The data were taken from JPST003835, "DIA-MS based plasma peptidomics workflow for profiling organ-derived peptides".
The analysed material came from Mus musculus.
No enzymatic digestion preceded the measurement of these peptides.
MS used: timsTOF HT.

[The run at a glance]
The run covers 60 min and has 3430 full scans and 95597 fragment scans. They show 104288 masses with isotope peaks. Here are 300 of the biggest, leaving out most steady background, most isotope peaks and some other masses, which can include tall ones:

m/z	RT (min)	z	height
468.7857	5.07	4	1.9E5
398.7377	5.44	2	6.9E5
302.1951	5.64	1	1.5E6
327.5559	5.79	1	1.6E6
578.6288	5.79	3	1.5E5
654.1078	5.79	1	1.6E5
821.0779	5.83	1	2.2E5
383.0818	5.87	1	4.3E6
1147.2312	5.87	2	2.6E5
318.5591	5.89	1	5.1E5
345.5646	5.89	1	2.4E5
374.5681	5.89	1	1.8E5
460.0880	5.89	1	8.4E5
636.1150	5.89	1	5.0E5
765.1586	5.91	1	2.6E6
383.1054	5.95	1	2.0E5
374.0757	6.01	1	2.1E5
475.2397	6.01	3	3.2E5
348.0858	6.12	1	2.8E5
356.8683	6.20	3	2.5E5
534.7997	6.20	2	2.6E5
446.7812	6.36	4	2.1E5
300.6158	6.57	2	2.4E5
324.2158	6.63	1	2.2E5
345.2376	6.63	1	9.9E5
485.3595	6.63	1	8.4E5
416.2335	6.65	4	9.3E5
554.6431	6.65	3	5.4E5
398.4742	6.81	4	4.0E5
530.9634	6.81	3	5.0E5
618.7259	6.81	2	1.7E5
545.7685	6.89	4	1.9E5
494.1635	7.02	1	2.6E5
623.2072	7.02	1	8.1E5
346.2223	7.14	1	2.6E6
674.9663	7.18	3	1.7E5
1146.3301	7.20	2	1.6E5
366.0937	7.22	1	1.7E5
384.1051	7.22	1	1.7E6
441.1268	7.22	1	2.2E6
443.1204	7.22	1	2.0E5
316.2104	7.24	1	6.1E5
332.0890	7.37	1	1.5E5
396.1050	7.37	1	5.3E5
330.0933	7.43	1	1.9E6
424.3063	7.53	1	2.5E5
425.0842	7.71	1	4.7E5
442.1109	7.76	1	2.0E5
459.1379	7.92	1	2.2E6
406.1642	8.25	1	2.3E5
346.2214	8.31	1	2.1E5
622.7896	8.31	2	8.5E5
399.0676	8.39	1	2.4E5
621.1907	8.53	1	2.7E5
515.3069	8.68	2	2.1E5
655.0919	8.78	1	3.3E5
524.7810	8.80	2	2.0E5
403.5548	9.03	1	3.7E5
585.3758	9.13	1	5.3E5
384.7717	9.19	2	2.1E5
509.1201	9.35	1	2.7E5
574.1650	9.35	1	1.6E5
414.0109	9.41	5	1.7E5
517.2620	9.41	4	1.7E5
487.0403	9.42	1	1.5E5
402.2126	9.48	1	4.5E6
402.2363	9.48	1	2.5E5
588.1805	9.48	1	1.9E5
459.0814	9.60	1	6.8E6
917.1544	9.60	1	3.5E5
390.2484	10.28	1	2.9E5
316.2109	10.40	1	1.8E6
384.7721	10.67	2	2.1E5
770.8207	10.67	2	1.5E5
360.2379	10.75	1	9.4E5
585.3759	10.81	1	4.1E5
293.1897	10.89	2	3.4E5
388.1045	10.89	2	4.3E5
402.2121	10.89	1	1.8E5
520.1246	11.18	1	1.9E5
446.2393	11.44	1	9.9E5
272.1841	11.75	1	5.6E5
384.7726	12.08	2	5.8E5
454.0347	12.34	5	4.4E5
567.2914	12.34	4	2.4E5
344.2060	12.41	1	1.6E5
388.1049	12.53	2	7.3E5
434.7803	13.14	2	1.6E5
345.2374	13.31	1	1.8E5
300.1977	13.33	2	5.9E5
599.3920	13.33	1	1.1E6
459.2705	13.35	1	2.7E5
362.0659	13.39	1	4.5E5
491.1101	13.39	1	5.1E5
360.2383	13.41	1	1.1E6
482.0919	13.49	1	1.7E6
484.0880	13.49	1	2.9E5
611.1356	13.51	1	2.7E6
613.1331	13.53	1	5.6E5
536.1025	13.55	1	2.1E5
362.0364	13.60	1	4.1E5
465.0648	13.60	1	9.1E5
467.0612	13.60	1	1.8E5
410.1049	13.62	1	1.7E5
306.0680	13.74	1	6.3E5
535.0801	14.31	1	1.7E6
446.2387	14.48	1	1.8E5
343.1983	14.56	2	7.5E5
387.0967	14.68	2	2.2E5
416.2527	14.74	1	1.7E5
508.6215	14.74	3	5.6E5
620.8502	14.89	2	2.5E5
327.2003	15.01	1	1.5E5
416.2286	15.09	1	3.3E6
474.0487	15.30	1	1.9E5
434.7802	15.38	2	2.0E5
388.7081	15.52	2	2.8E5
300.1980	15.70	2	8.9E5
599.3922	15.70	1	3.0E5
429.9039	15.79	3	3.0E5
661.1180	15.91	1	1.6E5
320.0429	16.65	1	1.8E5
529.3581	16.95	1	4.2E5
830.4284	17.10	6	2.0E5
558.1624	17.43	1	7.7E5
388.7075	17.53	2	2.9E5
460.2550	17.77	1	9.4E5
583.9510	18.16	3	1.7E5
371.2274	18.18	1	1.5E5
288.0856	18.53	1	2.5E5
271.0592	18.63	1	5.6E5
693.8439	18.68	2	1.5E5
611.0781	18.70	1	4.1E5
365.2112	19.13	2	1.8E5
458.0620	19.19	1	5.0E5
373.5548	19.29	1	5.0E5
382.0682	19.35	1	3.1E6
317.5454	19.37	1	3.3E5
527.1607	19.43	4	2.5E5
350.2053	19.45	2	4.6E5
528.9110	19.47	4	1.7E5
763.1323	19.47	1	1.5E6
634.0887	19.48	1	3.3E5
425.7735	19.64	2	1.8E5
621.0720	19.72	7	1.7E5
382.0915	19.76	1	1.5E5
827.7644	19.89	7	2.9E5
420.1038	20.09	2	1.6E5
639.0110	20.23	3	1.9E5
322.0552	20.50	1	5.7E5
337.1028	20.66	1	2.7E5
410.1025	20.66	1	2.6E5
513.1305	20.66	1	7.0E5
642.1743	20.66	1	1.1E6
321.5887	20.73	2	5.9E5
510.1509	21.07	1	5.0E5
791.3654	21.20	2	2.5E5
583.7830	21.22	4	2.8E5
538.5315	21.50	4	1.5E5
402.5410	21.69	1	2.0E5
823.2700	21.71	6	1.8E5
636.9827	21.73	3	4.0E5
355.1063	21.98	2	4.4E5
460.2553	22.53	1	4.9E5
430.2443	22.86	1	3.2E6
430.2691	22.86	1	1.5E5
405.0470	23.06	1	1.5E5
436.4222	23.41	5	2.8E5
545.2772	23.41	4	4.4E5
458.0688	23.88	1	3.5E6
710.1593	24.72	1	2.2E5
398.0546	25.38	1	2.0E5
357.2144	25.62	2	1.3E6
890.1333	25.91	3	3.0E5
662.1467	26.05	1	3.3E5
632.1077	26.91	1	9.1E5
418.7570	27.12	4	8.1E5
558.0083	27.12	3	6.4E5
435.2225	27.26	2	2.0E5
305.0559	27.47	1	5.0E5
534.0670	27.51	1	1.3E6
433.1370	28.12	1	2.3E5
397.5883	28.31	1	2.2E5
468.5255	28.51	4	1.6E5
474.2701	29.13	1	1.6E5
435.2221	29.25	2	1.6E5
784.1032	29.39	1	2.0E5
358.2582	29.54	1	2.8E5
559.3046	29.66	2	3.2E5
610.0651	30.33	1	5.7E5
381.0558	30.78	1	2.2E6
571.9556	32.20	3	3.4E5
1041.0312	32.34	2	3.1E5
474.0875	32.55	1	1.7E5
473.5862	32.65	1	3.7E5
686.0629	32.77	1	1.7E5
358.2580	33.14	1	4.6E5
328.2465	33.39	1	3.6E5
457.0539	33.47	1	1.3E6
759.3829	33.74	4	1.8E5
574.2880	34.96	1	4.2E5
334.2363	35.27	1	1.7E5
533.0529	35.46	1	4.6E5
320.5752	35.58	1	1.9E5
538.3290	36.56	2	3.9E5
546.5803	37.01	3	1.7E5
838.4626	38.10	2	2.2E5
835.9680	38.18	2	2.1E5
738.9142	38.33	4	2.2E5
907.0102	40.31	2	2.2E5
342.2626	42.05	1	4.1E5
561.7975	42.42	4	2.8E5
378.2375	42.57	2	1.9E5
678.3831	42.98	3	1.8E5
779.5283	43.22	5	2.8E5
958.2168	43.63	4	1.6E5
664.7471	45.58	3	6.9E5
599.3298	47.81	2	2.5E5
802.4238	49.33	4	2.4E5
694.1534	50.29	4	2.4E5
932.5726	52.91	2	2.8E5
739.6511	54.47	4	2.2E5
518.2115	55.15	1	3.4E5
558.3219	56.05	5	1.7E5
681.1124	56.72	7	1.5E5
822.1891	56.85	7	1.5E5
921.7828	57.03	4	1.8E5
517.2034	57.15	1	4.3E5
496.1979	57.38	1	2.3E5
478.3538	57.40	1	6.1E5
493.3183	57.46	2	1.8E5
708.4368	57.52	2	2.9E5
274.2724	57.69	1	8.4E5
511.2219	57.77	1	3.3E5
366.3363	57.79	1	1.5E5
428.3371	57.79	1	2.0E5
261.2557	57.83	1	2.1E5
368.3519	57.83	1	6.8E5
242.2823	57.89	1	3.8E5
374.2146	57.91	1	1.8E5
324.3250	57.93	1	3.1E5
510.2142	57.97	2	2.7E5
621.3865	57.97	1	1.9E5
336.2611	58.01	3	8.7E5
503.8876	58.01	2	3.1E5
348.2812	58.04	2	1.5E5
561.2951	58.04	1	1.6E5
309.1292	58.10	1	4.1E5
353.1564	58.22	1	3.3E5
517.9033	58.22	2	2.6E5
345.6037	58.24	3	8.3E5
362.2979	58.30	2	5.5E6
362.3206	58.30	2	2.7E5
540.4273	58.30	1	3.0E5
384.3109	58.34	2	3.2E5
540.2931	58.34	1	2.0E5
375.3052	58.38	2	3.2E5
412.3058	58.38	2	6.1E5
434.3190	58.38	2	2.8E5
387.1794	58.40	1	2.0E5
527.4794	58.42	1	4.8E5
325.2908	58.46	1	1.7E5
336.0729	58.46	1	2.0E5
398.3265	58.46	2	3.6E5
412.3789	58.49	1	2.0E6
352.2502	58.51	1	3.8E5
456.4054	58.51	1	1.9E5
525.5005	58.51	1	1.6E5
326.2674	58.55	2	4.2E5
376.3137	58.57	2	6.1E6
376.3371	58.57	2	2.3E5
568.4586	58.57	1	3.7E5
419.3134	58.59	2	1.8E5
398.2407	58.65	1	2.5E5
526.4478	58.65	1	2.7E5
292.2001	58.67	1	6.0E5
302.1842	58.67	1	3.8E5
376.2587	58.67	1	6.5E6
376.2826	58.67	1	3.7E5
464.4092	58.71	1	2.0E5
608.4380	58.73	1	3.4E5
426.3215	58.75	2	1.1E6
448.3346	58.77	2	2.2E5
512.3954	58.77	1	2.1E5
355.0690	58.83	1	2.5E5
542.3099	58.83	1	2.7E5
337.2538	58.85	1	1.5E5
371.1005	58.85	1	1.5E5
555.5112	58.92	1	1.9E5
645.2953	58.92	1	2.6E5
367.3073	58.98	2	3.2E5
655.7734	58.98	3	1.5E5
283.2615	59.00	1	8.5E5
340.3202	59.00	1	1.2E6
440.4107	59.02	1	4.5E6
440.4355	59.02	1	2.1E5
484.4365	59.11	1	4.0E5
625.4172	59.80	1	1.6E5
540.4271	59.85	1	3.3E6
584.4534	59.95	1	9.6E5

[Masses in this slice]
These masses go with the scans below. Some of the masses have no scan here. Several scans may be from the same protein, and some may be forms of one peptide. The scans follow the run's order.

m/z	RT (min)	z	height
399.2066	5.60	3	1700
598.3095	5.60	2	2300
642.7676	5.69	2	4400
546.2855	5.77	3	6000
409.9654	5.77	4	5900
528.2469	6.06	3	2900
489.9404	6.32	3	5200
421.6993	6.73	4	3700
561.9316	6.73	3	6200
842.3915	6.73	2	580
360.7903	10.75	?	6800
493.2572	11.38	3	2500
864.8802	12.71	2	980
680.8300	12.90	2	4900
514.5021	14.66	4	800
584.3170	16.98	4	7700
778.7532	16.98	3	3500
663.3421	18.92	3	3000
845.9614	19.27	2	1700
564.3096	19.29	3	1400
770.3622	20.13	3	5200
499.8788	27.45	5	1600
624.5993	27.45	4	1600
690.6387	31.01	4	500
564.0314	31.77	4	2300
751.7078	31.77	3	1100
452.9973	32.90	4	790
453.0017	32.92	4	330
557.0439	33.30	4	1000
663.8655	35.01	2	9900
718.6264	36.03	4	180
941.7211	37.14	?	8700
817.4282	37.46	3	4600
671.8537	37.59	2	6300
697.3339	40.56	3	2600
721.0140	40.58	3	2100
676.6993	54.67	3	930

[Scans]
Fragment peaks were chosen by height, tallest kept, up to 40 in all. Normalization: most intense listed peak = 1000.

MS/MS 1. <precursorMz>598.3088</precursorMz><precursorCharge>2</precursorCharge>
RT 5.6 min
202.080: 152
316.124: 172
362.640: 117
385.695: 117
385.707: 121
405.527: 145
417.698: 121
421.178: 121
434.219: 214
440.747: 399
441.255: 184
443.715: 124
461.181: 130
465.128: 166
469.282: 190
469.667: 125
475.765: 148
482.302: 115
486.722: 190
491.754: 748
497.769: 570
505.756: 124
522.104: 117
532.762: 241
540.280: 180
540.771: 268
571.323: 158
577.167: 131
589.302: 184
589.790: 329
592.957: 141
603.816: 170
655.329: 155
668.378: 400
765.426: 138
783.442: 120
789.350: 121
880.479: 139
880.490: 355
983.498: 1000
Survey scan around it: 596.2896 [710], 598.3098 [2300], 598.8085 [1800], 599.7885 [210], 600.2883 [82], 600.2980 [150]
Best match: NSNPGEKGAKPP
Estimated confidence: 99%
Could also be: none found
Ion assignments: [(202.080, "b2"), (316.124, "b3"), (440.747, "y9^2"), (469.282, "y5"), (497.769, "y10^2"), (532.762, "y11-NH3^2"), (540.280, "int PGEKGA"), (540.771, "b11^2"), (589.302, "precursor-H2O^2"), (589.790, "precursor-NH3^2"), (765.426, "y8-H2O"), (783.442, "y8"), (880.490, "y9"), (983.498, "b10")]

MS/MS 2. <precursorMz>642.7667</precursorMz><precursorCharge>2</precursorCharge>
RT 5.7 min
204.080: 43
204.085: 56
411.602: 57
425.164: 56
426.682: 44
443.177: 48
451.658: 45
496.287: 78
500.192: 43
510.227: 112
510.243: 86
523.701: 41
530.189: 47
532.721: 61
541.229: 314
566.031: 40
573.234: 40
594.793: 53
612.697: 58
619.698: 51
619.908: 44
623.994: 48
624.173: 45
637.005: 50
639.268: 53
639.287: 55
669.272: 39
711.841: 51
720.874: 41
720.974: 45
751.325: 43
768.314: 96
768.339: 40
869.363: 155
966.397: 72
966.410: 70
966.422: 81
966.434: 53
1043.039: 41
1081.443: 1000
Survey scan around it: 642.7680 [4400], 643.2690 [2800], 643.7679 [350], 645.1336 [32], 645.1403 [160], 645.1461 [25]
Best match: none found

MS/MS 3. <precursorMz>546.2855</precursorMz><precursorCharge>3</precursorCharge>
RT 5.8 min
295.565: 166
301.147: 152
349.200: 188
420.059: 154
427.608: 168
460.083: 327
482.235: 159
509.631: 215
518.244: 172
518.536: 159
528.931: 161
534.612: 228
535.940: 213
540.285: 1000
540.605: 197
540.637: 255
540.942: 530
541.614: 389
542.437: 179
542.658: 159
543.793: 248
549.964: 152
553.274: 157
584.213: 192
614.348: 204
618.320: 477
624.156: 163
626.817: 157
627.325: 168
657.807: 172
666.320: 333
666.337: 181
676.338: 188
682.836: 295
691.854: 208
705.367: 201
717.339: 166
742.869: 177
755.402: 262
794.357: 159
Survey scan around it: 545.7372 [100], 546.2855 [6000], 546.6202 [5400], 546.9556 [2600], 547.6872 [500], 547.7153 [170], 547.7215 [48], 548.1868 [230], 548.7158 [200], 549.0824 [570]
Best match: QKQNQYTKTNDIR
Estimated confidence: 90%
Could also be: none found
Ion assignments: [(301.147, "y5-NH3^2"), (482.235, "b4-NH3"), (540.285, "precursor-H2O^3"), (540.605, "precursor-NH3^3"), (618.320, "y5"), (626.817, "y10^2"), (627.325, "b5"), (666.320, "b11-H2O^2")]

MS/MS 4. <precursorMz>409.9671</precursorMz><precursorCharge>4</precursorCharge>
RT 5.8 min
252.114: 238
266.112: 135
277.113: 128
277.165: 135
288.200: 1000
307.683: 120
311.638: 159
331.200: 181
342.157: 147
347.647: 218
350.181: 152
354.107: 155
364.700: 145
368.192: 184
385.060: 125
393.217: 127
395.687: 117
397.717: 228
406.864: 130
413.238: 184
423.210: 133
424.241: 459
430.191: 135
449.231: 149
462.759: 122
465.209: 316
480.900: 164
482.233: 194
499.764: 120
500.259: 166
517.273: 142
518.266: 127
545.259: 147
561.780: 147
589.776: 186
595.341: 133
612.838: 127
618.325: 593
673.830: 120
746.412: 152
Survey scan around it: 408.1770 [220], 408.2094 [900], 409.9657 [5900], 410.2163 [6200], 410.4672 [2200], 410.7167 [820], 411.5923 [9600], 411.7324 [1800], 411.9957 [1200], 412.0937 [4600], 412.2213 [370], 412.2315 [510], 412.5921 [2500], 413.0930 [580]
Best match: QKQNQYTKTNDIR
Estimated confidence: 90%
Could also be: none found
Ion assignments: [(288.200, "y2"), (331.200, "int TKT"), (364.700, "y6-H2O^2"), (368.192, "b3-NH3"), (424.241, "y7^2"), (482.233, "b4-NH3"), (517.273, "y4"), (618.325, "y5"), (746.412, "y6")]

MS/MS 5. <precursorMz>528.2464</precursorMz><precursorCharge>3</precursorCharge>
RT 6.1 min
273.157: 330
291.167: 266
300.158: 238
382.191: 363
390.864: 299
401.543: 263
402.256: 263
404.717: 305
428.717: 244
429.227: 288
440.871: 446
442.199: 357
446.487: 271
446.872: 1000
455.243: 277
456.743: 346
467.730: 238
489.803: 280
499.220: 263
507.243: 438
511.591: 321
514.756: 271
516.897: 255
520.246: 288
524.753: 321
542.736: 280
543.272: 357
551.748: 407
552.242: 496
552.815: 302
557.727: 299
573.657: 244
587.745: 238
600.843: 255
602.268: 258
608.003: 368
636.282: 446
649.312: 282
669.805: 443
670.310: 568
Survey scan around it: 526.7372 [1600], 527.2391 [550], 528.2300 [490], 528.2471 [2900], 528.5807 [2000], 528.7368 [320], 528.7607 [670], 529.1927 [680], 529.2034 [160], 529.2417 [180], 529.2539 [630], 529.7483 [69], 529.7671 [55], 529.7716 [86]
Best match: MLHVNSQHESEGSK
Estimated confidence: 90%
Could also be: none found
Ion assignments: [(273.157, "y3-H2O"), (291.167, "y3"), (382.191, "b3"), (442.199, "y8-H2O^2"), (446.872, "y12^3"), (507.243, "y5"), (542.736, "y10-H2O^2"), (551.748, "y10^2"), (636.282, "y6"), (669.805, "y12^2"), (670.310, "y12^2 isotope")]

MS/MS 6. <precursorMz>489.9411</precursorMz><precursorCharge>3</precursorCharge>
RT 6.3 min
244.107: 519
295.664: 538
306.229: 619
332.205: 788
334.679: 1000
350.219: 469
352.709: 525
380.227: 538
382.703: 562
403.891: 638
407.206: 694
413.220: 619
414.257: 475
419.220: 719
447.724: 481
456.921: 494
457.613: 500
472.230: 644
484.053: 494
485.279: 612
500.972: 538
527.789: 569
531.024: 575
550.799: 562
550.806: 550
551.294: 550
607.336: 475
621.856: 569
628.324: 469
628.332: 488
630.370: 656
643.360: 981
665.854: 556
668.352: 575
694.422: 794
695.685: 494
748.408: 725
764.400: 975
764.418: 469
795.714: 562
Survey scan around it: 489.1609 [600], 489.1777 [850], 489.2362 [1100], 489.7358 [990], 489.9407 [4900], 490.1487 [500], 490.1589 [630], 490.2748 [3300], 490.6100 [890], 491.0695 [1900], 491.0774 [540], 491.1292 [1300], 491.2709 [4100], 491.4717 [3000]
Best match: VIHEPKPPKTQGH
Estimated confidence: 90%
Could also be: none found
Ion assignments: [(332.205, "b3-H2O"), (350.219, "b3"), (352.709, "b6^2"), (382.703, "y7^2"), (456.921, "y12^3"), (550.799, "y10-H2O^2"), (551.294, "y10-NH3^2"), (628.332, "y11^2"), (764.400, "y7")]

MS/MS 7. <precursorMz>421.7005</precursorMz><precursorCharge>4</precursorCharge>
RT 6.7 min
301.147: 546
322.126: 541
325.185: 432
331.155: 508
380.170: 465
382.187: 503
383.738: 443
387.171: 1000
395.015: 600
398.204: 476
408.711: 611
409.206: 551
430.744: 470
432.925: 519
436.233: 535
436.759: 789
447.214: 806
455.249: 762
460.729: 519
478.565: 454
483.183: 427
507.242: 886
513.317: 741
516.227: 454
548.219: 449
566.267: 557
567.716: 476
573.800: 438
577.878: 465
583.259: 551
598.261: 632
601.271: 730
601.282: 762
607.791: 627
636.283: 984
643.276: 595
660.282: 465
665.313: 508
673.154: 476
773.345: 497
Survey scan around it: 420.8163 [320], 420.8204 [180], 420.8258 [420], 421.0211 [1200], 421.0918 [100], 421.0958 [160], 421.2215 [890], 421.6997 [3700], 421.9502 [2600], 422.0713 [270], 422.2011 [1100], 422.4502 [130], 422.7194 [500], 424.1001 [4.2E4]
Best match: TMLHVNSQHESEGSK
Estimated confidence: 90%
Could also be: none found
Ion assignments: [(387.171, "y7^2"), (447.214, "b8-H2O^2"), (483.183, "int HESE"), (507.242, "y5"), (601.271, "y11^2"), (636.283, "y6"), (773.345, "y7")]

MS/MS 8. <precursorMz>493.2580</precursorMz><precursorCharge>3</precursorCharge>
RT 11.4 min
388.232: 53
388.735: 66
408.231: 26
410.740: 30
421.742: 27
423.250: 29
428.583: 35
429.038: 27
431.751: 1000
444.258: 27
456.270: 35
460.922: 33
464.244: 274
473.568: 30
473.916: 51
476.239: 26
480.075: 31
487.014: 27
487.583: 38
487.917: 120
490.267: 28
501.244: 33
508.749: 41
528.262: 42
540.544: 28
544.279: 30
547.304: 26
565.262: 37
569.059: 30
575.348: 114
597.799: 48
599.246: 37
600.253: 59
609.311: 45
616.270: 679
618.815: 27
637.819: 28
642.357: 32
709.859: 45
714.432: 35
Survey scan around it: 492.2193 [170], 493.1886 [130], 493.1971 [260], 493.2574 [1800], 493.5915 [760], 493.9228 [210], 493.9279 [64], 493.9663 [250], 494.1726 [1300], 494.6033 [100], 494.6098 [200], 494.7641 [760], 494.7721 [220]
Best match: RQSEDMRILSRS
Estimated confidence: 90%
Could also be: none found
Ion assignments: [(431.751, "y7^2"), (444.258, "y4-H2O"), (487.583, "precursor-NH3^3"), (501.244, "b4"), (508.749, "b8^2"), (575.348, "y5"), (599.246, "b5-NH3"), (616.270, "b5"), (714.432, "y6-NH3")]

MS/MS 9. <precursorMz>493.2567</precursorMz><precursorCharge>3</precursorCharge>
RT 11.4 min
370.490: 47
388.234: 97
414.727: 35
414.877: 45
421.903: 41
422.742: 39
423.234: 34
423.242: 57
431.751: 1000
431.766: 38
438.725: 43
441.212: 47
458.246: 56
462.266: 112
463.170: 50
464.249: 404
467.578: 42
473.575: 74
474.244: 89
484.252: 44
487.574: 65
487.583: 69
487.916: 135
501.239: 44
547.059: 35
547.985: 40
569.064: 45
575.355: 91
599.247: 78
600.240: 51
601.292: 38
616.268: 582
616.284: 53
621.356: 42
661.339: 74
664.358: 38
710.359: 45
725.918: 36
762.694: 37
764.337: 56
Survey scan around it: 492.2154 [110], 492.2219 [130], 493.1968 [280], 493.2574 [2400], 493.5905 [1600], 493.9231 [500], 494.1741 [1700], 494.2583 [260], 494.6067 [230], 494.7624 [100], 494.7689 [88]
The same precursor as scan 8 and at about the same time. Shared peaks include scan 8's b4, b5, y5 and y7^2.
Best match: RQSEDMRILSRS
Estimated confidence: 90%
Could also be: none found
Ion assignments: [(422.742, "y7-H2O^2"), (423.234, "y7-NH3^2"), (431.751, "y7^2"), (462.266, "y4"), (487.583, "precursor-NH3^3"), (501.239, "b4"), (575.355, "y5"), (599.247, "b5-NH3"), (616.268, "b5"), (661.339, "y11^2")]

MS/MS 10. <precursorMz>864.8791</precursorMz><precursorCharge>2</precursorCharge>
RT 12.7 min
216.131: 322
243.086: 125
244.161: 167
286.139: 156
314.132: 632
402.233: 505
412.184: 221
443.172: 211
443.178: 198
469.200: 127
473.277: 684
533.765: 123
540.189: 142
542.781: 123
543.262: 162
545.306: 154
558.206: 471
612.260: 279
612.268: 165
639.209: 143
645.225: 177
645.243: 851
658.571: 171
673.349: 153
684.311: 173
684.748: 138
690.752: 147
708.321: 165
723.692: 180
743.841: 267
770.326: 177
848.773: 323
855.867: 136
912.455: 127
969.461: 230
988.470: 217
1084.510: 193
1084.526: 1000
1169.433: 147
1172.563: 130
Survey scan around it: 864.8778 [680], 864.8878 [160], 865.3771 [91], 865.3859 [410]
Best match: [Acetyl]-AEAEDSPGEQEAAASKP
Estimated confidence: 99%
Could also be: none found
Ion assignments: [(244.161, "y2"), (286.139, "a3"), (314.132, "b3"), (402.233, "y4"), (412.184, "int PGEQ"), (443.178, "b4"), (473.277, "y5"), (533.765, "y11-H2O^2"), (540.189, "b5-H2O"), (558.206, "b5"), (612.260, "int PGEQEA"), (645.243, "b6"), (673.349, "y7"), (708.321, "y14^2"), (743.841, "y15^2"), (855.867, "precursor-H2O^2"), (912.455, "y9-H2O"), (969.461, "y10-H2O"), (1084.526, "y11")]

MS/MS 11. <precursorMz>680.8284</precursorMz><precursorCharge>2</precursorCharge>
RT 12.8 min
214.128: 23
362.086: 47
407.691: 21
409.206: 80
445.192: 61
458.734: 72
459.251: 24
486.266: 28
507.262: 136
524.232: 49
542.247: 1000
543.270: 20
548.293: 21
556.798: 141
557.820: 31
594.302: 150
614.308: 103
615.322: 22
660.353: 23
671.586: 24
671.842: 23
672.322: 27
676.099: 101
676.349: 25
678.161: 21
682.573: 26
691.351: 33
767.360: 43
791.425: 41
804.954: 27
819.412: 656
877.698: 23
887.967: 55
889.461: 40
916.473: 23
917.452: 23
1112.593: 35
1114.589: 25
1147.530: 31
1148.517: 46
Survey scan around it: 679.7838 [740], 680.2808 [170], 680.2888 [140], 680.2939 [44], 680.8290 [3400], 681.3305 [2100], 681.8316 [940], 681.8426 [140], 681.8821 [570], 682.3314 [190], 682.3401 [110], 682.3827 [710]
Best match: GRPGPEPQPPVDD
Estimated confidence: 99%
Could also be: none found
Ion assignments: [(214.128, "b2"), (409.206, "int PPVD"), (445.192, "y4"), (458.734, "b9^2"), (507.262, "b10^2"), (524.232, "y5-H2O"), (542.247, "y5"), (548.293, "b11-NH3^2"), (556.798, "b11^2"), (594.302, "b6"), (614.308, "b12^2"), (672.322, "precursor-NH3^2"), (691.351, "b7"), (767.360, "y7"), (819.412, "b8"), (916.473, "b9"), (1112.593, "b11"), (1147.530, "y11")]

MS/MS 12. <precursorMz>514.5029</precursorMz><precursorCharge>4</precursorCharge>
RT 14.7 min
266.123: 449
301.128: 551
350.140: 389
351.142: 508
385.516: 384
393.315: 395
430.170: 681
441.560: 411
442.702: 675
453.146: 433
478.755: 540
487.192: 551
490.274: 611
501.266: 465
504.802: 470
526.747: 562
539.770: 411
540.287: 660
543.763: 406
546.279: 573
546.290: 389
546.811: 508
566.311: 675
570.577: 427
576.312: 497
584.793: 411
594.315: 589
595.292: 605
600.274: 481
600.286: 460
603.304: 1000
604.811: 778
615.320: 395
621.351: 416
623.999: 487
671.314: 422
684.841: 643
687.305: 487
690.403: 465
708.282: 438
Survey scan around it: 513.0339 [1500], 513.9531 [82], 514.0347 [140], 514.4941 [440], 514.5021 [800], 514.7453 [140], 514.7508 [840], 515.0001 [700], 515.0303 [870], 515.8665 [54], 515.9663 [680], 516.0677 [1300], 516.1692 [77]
Best match: HYEGLSYNVDSLHQKHQ
Estimated confidence: 90%
Could also be: none found
Ion assignments: [(266.123, "y2-H2O"), (301.128, "b2"), (430.170, "b3"), (487.192, "b4"), (540.287, "y4"), (546.279, "y9^2"), (600.274, "b5"), (603.304, "y10^2"), (684.841, "y11^2"), (687.305, "b6")]

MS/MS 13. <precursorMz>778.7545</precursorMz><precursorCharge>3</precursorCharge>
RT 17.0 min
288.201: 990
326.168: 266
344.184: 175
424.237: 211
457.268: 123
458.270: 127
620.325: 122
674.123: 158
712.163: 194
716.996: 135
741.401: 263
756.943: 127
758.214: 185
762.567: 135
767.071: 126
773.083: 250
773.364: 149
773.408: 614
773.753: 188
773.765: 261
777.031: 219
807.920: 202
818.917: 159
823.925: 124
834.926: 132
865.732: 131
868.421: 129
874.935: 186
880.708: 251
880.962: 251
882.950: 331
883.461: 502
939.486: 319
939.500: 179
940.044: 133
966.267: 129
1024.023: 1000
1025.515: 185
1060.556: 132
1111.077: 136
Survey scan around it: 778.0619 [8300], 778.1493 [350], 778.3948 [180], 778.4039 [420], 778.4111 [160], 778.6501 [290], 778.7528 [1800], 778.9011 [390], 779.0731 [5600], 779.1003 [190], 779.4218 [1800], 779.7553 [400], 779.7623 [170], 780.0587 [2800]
Best match: ITELLQQKQNQYTKTNDIR
Estimated confidence: 90%
Could also be: none found
Ion assignments: [(288.201, "y2"), (326.168, "b3-H2O"), (344.184, "b3"), (424.237, "y7^2"), (457.268, "b4"), (773.083, "precursor-NH3^3"), (818.917, "y13^2"), (882.950, "y14^2"), (939.500, "y15^2"), (1024.023, "b17^2"), (1060.556, "y17^2"), (1111.077, "y18^2")]

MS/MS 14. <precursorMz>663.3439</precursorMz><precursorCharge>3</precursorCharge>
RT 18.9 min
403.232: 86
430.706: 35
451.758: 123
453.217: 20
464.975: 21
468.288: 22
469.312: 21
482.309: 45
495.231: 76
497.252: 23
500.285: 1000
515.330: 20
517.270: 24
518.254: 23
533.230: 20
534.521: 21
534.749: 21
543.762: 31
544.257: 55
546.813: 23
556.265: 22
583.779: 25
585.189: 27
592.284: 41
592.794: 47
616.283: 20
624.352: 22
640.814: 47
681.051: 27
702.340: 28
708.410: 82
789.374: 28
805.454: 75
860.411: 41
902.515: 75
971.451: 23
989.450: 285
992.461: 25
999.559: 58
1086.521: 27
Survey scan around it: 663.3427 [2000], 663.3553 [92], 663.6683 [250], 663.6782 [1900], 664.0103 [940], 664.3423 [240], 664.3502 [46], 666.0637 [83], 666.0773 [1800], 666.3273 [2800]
Best match: SKQETQSAEPPPPEPPRI
Estimated confidence: 90%
Could also be: none found
Ion assignments: [(403.232, "y7^2"), (430.706, "b8^2"), (451.758, "y8^2"), (482.309, "y4"), (495.231, "b9^2"), (500.285, "y9^2"), (534.749, "b10-H2O^2"), (543.762, "b10^2"), (556.265, "b5-H2O"), (583.779, "b11-NH3^2"), (592.284, "b11^2"), (640.814, "b12^2"), (702.340, "b6"), (708.410, "y6"), (789.374, "b7"), (805.454, "y7"), (860.411, "b8"), (902.515, "y8"), (971.451, "b9-H2O"), (989.450, "b9"), (999.559, "y9"), (1086.521, "b10")]

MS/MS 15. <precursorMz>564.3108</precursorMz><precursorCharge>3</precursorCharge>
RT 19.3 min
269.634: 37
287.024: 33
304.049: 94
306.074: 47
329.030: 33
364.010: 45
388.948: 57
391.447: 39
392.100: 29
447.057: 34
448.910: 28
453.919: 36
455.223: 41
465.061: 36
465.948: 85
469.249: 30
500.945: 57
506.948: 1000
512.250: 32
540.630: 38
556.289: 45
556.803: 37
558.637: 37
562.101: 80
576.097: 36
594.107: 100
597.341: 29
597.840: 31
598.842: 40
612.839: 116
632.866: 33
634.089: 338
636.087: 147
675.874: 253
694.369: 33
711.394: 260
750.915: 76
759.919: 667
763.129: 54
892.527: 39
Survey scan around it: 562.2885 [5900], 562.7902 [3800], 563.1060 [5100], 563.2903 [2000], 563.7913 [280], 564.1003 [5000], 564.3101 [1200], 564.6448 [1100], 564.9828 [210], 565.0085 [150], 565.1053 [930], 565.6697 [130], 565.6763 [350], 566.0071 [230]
Best match: ATPASAQTAAKREIYL
Estimated confidence: 90%
Could also be: none found
Ion assignments: [(455.223, "int PASAQ"), (506.948, "y14^3"), (540.630, "y15^3"), (558.637, "precursor-NH3^3"), (675.874, "y12^2"), (711.394, "y13^2"), (750.915, "y14-H2O^2"), (759.919, "y14^2"), (892.527, "y7")]

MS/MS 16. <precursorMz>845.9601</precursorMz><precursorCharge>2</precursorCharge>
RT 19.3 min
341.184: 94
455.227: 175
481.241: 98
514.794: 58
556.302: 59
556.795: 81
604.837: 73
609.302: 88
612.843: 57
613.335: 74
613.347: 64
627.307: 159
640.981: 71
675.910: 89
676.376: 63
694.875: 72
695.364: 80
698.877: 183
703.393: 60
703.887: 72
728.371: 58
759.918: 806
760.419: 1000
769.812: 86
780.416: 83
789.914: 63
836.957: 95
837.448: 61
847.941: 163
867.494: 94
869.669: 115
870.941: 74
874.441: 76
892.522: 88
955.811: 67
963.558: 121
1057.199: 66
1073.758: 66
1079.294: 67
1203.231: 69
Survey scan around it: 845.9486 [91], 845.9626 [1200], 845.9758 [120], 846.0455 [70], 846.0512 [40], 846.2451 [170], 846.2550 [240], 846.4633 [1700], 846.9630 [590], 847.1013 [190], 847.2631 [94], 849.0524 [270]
Best match: ATPASAQTAAKREIYL
Estimated confidence: 90%
Could also be: none found
Ion assignments: [(341.184, "b4"), (455.227, "int PASAQ"), (481.241, "b6-H2O"), (609.302, "b7-H2O"), (627.307, "b7"), (676.376, "y5-NH3"), (698.877, "b14^2"), (728.371, "b8"), (759.918, "y14^2"), (760.419, "y14^2 isotope"), (780.416, "b15^2"), (836.957, "precursor-H2O^2"), (837.448, "precursor-NH3^2"), (892.522, "y7"), (963.558, "y8")]

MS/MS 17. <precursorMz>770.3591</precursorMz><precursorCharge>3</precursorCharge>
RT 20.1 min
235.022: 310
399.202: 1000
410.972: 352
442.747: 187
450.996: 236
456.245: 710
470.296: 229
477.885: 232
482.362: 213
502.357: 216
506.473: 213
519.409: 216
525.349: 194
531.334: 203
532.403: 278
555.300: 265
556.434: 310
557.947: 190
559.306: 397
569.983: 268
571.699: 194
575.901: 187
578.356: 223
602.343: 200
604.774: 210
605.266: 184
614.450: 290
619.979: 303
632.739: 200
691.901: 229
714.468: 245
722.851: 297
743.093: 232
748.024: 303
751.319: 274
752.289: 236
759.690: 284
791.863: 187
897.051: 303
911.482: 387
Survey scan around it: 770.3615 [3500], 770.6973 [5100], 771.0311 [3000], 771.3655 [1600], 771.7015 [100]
Best match: RTAQAFVHPSDQDEGRDPPW
Estimated confidence: 60%
Could also be: other (40%)
Ion assignments: [(399.202, "y3"), (456.245, "b8^2"), (791.863, "b14^2"), (911.482, "b8")]

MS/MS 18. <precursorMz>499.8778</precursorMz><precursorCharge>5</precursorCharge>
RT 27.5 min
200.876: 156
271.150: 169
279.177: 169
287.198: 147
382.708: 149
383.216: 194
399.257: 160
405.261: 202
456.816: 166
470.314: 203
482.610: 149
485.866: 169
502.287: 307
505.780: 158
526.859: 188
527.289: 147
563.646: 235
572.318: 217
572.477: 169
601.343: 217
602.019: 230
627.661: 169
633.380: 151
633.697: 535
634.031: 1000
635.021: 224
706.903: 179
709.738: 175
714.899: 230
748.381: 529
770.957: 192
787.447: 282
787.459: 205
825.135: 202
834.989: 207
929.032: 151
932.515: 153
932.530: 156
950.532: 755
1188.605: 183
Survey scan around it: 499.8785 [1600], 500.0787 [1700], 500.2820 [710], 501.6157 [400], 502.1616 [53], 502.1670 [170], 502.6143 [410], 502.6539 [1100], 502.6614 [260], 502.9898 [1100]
Best match: TAPVPMPDLKNVRSKIGSTENLK
Estimated confidence: 90%
Could also be: none found
Ion assignments: [(482.610, "y13^3"), (601.343, "y16^3"), (633.697, "y17^3"), (634.031, "y17^3 isotope"), (709.738, "y19^3"), (714.899, "y13-NH3^2"), (748.381, "y7"), (787.459, "y14^2"), (834.989, "y15-H2O^2")]

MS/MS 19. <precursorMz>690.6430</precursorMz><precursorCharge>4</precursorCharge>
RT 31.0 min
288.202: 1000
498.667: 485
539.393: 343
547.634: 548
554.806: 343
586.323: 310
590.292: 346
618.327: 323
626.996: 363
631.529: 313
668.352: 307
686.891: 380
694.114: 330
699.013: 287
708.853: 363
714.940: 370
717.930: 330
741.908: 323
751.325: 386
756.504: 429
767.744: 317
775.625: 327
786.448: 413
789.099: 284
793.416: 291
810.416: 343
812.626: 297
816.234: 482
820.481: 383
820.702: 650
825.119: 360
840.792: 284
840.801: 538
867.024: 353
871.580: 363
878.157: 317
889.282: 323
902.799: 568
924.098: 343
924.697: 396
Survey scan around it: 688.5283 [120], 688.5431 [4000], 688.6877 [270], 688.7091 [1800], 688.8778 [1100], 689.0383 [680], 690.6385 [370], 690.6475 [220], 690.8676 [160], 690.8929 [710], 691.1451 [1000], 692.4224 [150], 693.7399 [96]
Best match: KLLAITELLQQKQNQYTKTNDIR
Estimated confidence: 60%
Could also be: other (40%)
Ion assignments: [(288.202, "y2"), (539.393, "b5"), (618.327, "y5"), (786.448, "b20^3"), (810.416, "y13-NH3^2")]

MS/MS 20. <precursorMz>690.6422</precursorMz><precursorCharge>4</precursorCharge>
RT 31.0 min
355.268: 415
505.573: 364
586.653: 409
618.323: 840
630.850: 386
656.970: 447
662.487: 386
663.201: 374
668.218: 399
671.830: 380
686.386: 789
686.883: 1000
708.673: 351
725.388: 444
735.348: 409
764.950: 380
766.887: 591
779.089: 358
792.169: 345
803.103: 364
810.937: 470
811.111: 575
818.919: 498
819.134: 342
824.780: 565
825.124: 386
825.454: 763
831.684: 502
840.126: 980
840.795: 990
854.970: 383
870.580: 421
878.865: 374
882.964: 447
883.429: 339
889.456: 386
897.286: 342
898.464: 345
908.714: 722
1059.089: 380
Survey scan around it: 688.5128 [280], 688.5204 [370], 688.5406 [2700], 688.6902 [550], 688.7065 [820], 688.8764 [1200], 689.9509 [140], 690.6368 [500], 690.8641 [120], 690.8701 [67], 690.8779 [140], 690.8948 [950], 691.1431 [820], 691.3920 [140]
Best match: KLLAITELLQQKQNQYTKTNDIR
Estimated confidence: 90%
Could also be: none found
Ion assignments: [(355.268, "b3"), (618.323, "y5"), (686.386, "precursor-NH3^4"), (818.919, "y13^2"), (824.780, "b21^3"), (840.126, "y21^3"), (882.964, "y14^2")]

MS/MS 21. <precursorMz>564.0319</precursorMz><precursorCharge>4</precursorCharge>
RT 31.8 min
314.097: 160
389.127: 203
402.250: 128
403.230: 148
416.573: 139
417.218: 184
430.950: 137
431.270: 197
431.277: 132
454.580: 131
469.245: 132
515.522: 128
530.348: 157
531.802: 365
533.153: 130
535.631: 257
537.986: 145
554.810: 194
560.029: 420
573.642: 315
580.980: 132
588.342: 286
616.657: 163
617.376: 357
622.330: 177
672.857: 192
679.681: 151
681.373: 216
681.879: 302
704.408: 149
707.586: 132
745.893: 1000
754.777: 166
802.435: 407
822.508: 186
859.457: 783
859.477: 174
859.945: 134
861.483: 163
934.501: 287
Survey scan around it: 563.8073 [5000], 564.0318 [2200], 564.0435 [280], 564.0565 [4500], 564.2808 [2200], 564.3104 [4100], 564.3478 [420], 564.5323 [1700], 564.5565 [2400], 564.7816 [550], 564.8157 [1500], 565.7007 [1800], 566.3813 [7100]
Best match: DTDGFNLEDALKETSSVKQR
Estimated confidence: 99%
Could also be: none found
Ion assignments: [(314.097, "b3-H2O"), (389.127, "b4"), (403.230, "y7^2"), (431.270, "y3"), (454.580, "y12^3"), (530.348, "y4"), (531.802, "y9^2"), (588.342, "y10^2"), (617.376, "y5"), (622.330, "y16^3"), (672.857, "y12-NH3^2"), (679.681, "y18^3"), (681.373, "y12^2"), (681.879, "y12^2 isotope"), (704.408, "y6"), (745.893, "y13^2"), (802.435, "y14^2"), (859.457, "y15^2"), (934.501, "y8")]

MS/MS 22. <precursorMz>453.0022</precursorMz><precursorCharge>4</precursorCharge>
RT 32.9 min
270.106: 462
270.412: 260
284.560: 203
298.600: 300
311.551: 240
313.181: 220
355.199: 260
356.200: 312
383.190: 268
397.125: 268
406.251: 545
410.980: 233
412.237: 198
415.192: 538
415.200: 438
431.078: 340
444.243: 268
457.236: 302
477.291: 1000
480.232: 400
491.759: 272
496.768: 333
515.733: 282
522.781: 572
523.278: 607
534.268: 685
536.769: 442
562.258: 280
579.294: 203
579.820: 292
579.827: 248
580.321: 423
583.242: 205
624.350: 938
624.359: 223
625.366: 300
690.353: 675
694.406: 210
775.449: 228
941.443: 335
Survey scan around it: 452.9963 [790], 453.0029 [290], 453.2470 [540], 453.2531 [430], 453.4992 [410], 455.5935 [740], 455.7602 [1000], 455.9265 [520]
Best match: [Acetyl]-TRDFKPGDLIFAKMK
Estimated confidence: 99%
Could also be: none found
Ion assignments: [(270.106, "int PGD"), (383.190, "int PGDL"), (415.192, "b3"), (480.232, "b8^2"), (536.769, "b9^2"), (562.258, "b4"), (624.350, "y5"), (624.359, "y11^2"), (690.353, "b5"), (941.443, "b8-H2O")]

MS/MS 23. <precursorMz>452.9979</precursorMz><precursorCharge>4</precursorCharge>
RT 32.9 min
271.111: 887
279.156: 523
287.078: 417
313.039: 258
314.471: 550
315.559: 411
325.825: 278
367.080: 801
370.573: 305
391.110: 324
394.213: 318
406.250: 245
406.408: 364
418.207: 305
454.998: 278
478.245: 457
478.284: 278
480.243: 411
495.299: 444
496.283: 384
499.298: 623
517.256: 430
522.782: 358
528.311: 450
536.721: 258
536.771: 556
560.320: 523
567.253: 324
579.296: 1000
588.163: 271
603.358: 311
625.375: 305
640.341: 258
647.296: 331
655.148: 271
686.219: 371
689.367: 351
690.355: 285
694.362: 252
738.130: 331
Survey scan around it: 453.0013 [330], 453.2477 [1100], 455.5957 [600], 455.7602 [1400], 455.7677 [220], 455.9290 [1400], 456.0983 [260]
Best match: [Acetyl]-TRDFKPGDLIFAKMK
Estimated confidence: 45%
Could also be: other (55%)
Ion assignments: [(394.213, "b6^2"), (406.250, "y3"), (536.771, "b9^2"), (560.320, "y10^2"), (690.355, "b5")]

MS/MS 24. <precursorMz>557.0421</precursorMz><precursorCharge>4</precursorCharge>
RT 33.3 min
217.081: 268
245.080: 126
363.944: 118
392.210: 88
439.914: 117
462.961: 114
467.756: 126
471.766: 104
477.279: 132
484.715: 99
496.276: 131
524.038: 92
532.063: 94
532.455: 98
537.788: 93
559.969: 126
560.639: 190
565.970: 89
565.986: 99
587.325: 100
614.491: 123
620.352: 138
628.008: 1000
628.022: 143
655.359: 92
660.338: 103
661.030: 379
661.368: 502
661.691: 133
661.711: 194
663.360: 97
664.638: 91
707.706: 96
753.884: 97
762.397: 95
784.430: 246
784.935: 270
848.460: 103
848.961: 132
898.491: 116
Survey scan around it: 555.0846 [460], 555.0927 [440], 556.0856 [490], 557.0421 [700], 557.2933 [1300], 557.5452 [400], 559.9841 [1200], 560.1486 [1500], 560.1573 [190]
Best match: DEVSVQHIREELAELSRKS
Estimated confidence: 90%
Could also be: none found
Ion assignments: [(217.081, "a2"), (245.080, "b2"), (439.914, "y11^3"), (477.279, "y4"), (565.970, "y14^3"), (628.008, "y16^3"), (661.030, "y17^3"), (661.368, "y17^3 isotope"), (753.884, "b13^2"), (784.430, "y13^2"), (784.935, "y13^2 isotope"), (848.460, "y14^2"), (848.961, "y14^2 isotope")]

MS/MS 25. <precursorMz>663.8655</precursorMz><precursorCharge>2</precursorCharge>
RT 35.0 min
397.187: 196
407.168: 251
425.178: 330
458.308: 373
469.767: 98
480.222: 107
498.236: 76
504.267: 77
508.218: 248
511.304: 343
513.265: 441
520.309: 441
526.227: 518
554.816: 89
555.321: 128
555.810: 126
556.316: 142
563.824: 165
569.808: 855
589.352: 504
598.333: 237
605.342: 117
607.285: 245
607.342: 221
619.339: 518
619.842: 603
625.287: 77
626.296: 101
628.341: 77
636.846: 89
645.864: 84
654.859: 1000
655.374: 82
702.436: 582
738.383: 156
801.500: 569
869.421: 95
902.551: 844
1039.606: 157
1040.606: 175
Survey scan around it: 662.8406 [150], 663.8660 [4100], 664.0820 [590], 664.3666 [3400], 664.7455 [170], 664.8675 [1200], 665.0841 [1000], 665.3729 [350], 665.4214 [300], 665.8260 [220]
Best match: [Acetyl]-ASSHTVLMRLVA
Estimated confidence: 99%
Could also be: none found
Ion assignments: [(397.187, "a4"), (407.168, "b4-H2O"), (425.178, "b4"), (458.308, "y4"), (498.236, "a5"), (504.267, "b9-H2O^2"), (508.218, "b5-H2O"), (511.304, "y9-H2O^2"), (513.265, "b9^2"), (520.309, "y9^2"), (526.227, "b5"), (554.816, "y10-H2O^2"), (563.824, "y10^2"), (569.808, "b10^2"), (589.352, "y5"), (598.333, "y11-H2O^2"), (607.285, "b6-H2O"), (607.342, "y11^2"), (619.339, "b11^2"), (619.842, "b11^2 isotope"), (625.287, "b6"), (654.859, "precursor-H2O^2"), (702.436, "y6"), (738.383, "b7"), (801.500, "y7"), (869.421, "b8"), (902.551, "y8"), (1039.606, "y9"), (1040.606, "y9 isotope")]

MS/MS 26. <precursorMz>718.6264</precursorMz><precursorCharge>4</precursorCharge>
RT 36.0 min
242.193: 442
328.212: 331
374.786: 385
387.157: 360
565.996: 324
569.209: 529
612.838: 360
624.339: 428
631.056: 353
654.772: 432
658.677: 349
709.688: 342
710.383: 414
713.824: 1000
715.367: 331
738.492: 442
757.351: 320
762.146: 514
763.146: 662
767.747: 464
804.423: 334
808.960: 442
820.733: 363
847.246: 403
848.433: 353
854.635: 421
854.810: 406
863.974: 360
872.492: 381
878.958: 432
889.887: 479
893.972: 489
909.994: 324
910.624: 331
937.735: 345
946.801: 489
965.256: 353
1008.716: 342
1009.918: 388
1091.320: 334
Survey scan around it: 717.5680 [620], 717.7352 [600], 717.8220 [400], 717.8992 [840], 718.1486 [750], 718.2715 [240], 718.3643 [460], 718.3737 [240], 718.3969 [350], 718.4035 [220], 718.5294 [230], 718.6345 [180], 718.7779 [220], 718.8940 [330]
Best match: unidentified

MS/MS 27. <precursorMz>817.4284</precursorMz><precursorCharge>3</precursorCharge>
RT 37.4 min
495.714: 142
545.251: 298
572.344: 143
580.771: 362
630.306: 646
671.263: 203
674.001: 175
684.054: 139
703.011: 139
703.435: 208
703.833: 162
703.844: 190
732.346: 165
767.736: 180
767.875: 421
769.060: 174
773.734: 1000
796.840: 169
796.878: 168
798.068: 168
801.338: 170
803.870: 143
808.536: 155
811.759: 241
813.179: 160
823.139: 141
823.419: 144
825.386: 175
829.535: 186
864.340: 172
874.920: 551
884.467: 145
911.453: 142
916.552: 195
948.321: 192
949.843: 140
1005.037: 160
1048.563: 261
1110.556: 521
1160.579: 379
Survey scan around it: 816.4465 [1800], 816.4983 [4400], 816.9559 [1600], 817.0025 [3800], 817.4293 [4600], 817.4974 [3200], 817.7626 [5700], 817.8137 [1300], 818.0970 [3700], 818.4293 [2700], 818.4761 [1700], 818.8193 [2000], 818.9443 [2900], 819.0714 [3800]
Best match: PEQSNDYRVAVFGAGGVGKSSLVL
Estimated confidence: 99%
Could also be: none found
Ion assignments: [(495.714, "b8^2"), (545.251, "b9^2"), (580.771, "b10^2"), (630.306, "b11^2"), (671.263, "b6"), (703.435, "y7"), (703.833, "b12^2"), (732.346, "b13^2"), (767.875, "b14^2"), (811.759, "precursor-NH3^3"), (916.552, "y10"), (1005.037, "y20^2"), (1048.563, "y21^2"), (1110.556, "b22^2")]

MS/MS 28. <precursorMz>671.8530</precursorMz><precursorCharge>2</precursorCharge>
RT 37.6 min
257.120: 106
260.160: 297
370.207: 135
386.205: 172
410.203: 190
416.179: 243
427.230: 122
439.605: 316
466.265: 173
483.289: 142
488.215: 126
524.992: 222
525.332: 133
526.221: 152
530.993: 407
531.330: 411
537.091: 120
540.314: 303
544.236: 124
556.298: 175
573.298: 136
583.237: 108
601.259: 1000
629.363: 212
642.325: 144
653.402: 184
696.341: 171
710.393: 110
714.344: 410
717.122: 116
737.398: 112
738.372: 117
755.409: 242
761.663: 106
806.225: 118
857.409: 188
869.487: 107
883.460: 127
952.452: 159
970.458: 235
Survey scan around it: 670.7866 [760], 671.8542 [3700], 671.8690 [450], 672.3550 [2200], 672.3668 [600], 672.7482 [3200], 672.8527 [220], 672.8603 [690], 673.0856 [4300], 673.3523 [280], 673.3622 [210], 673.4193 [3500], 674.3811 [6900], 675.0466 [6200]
Best match: [Acetyl]-ASQSQGIQQLLQ
Estimated confidence: 99%
Could also be: none found
Ion assignments: [(260.160, "y2"), (370.207, "int IQQ"), (386.205, "int SQGI"), (416.179, "b4"), (427.230, "int QGIQ"), (483.289, "y4-H2O"), (526.221, "b5-H2O"), (544.236, "b5"), (601.259, "b6"), (629.363, "y5"), (714.344, "b7"), (952.452, "b9-H2O"), (970.458, "b9")]

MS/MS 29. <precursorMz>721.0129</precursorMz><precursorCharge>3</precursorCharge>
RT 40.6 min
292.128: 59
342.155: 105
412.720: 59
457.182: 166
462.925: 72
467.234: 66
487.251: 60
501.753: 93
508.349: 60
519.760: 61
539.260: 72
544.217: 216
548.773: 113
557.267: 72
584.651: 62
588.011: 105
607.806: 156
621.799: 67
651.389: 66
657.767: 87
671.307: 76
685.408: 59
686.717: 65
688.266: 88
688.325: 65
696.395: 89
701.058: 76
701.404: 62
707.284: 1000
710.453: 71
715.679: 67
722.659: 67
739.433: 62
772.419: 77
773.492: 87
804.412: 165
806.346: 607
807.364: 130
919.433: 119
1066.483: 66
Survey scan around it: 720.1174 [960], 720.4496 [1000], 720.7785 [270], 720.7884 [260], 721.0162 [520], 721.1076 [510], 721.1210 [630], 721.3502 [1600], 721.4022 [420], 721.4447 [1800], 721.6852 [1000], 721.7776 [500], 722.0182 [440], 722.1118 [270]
Best match: ASIKTDSTFSGFLVYSDWH
Estimated confidence: 99%
Could also be: none found
Ion assignments: [(292.128, "int FSG"), (342.155, "y2"), (457.182, "y3"), (467.234, "b9-H2O^2"), (519.760, "b10^2"), (539.260, "b11-H2O^2"), (544.217, "y4"), (621.799, "b12^2"), (707.284, "y5"), (804.412, "b8"), (806.346, "y6"), (919.433, "y7"), (1066.483, "y8")]

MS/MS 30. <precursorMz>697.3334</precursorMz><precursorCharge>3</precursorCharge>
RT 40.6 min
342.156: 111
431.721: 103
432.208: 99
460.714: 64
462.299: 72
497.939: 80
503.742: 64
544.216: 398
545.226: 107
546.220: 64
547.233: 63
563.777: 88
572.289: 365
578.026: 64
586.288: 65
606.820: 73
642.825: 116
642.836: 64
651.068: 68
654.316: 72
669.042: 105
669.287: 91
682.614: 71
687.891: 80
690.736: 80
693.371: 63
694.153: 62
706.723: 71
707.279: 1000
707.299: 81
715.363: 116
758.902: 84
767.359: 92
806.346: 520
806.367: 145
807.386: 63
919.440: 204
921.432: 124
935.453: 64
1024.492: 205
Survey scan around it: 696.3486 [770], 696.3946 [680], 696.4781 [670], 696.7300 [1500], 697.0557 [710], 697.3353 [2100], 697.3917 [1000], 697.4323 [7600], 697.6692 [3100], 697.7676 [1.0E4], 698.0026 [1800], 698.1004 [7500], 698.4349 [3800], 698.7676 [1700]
Against scan 29, the neutral mass is about 71.04 Da lighter. Shared peaks include that scan's y2, y4, y5, y6 and y7. Moved by the same mass, divided by the ion's charge: that scan's b12^2 to 586.288 (b11^2 here).
Best match: SIKTDSTFSGFLVYSDWH
Estimated confidence: 90%
Could also be: none found
Ion assignments: [(342.156, "y2"), (431.721, "b8-H2O^2"), (432.208, "b8-NH3^2"), (503.742, "b10-H2O^2"), (544.216, "y4"), (586.288, "b11^2"), (642.825, "b12^2"), (707.279, "y5"), (715.363, "b7-H2O"), (806.346, "y6"), (919.440, "y7"), (1024.492, "b10")]

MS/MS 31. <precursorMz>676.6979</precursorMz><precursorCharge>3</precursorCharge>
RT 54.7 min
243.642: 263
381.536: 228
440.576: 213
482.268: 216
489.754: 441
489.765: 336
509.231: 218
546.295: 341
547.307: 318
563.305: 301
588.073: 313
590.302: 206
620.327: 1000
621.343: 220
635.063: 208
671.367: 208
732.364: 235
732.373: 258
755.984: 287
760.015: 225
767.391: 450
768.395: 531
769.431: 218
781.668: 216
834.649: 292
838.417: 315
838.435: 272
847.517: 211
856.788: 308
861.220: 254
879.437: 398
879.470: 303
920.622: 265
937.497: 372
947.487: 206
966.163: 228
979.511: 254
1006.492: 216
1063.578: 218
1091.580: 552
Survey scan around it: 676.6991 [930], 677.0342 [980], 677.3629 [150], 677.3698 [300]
Best match: [Acetyl]-ARLADYFVLVAFGPHPRG
Estimated confidence: 90%
Could also be: none found
Ion assignments: [(489.754, "b8^2"), (546.295, "b9^2"), (563.305, "y5"), (620.327, "y6"), (732.364, "b6"), (767.391, "y7"), (838.435, "y8"), (879.437, "b7"), (937.497, "y9"), (1091.580, "b9")]

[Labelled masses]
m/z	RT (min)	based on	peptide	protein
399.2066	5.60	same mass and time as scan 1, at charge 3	NSNPGEKGAKPP	Nsg2
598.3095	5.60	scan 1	NSNPGEKGAKPP	Nsg2
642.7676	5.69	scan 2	unassigned	-
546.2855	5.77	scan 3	QKQNQYTKTNDIR	Rasa1
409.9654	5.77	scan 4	QKQNQYTKTNDIR	Rasa1
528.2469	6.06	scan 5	MLHVNSQHESEGSK	Mapk1ip1
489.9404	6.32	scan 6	VIHEPKPPKTQGH	Nsg2
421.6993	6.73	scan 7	TMLHVNSQHESEGSK	Mapk1ip1
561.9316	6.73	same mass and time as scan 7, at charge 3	TMLHVNSQHESEGSK	Mapk1ip1
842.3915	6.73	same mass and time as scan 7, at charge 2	TMLHVNSQHESEGSK	Mapk1ip1
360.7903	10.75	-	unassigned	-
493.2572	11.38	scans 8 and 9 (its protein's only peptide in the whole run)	RQSEDMRILSRS	Cdh8 (rests on one peptide)
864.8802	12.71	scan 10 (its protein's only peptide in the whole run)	[Acetyl]-AEAEDSPGEQEAAASKP	Yipf6 (rests on one peptide)
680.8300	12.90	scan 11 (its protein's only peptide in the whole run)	GRPGPEPQPPVDD	Letm1 (rests on one peptide)
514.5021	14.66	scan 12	HYEGLSYNVDSLHQKHQ	Adam10
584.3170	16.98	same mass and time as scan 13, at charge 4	ITELLQQKQNQYTKTNDIR	Rasa1
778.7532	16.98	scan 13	ITELLQQKQNQYTKTNDIR	Rasa1
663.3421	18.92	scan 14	SKQETQSAEPPPPEPPRI	Cd99l2
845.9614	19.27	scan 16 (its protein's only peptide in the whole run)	ATPASAQTAAKREIYL	Pcdh1 (rests on one peptide)
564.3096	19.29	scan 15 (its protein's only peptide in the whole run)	ATPASAQTAAKREIYL	Pcdh1 (rests on one peptide)
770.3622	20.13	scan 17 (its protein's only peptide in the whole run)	RTAQAFVHPSDQDEGRDPPW (uncertain)	Thumpd3, if the peptide is right (rests on one peptide)
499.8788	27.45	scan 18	TAPVPMPDLKNVRSKIGSTENLK	Mapt
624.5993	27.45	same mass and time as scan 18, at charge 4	TAPVPMPDLKNVRSKIGSTENLK	Mapt
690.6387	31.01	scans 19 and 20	KLLAITELLQQKQNQYTKTNDIR	Rasa1
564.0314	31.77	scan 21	DTDGFNLEDALKETSSVKQR	Cd99l2
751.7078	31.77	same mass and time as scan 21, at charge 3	DTDGFNLEDALKETSSVKQR	Cd99l2
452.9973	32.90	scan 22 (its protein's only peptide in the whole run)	[Acetyl]-TRDFKPGDLIFAKMK	Psip1 (rests on one peptide)
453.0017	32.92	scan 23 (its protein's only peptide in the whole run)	[Acetyl]-TRDFKPGDLIFAKMK (only a guess)	Psip1, if the peptide is right (rests on one peptide)
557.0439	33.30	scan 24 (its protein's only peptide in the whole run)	DEVSVQHIREELAELSRKS	Ttc19 (rests on one peptide)
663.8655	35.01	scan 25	[Acetyl]-ASSHTVLMRLVA	Bpnt1
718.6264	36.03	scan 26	unassigned	-
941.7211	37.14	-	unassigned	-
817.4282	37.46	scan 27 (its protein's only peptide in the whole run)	PEQSNDYRVAVFGAGGVGKSSLVL	Diras2 (rests on one peptide)
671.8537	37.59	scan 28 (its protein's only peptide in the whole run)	[Acetyl]-ASQSQGIQQLLQ	Atp6v1g1 (rests on one peptide)
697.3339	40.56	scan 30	SIKTDSTFSGFLVYSDWH	C1qtnf5
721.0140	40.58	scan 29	ASIKTDSTFSGFLVYSDWH	C1qtnf5
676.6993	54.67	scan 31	[Acetyl]-ARLADYFVLVAFGPHPRG	Sbf1

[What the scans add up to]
- Scans 1 and 6: 2 peptides of Neuronal vesicle trafficking-associated protein 2 (Nsg2, P47759). These scans cover residues 5-16 and 159-171 of its 171 residues.
- Scans 3, 4, 13 and 20: 3 peptides of Ras GTPase-activating protein 1 (Rasa1, E9PYG6). These scans cover residues 1016-1038 of its 1038 residues. Scan 19 may belong here too.
- Scans 5 and 7: 2 peptides of MAPK-interacting and spindle-stabilizing protein (Mapk1ip1, Q9D7G9). These scans cover residues 249-263 of its 263 residues.
- Scans 14 and 21: 2 peptides of CD99 antigen-like protein 2 (Cd99l2, Q8BIF0). These scans cover residues 26-45 and 220-237 of its 237 residues.
- Scans 29 and 30: 2 peptides of Complement C1q tumor necrosis factor-related protein 5 (C1qtnf5, Q8K479). These scans cover residues 219-237 of its 243 residues.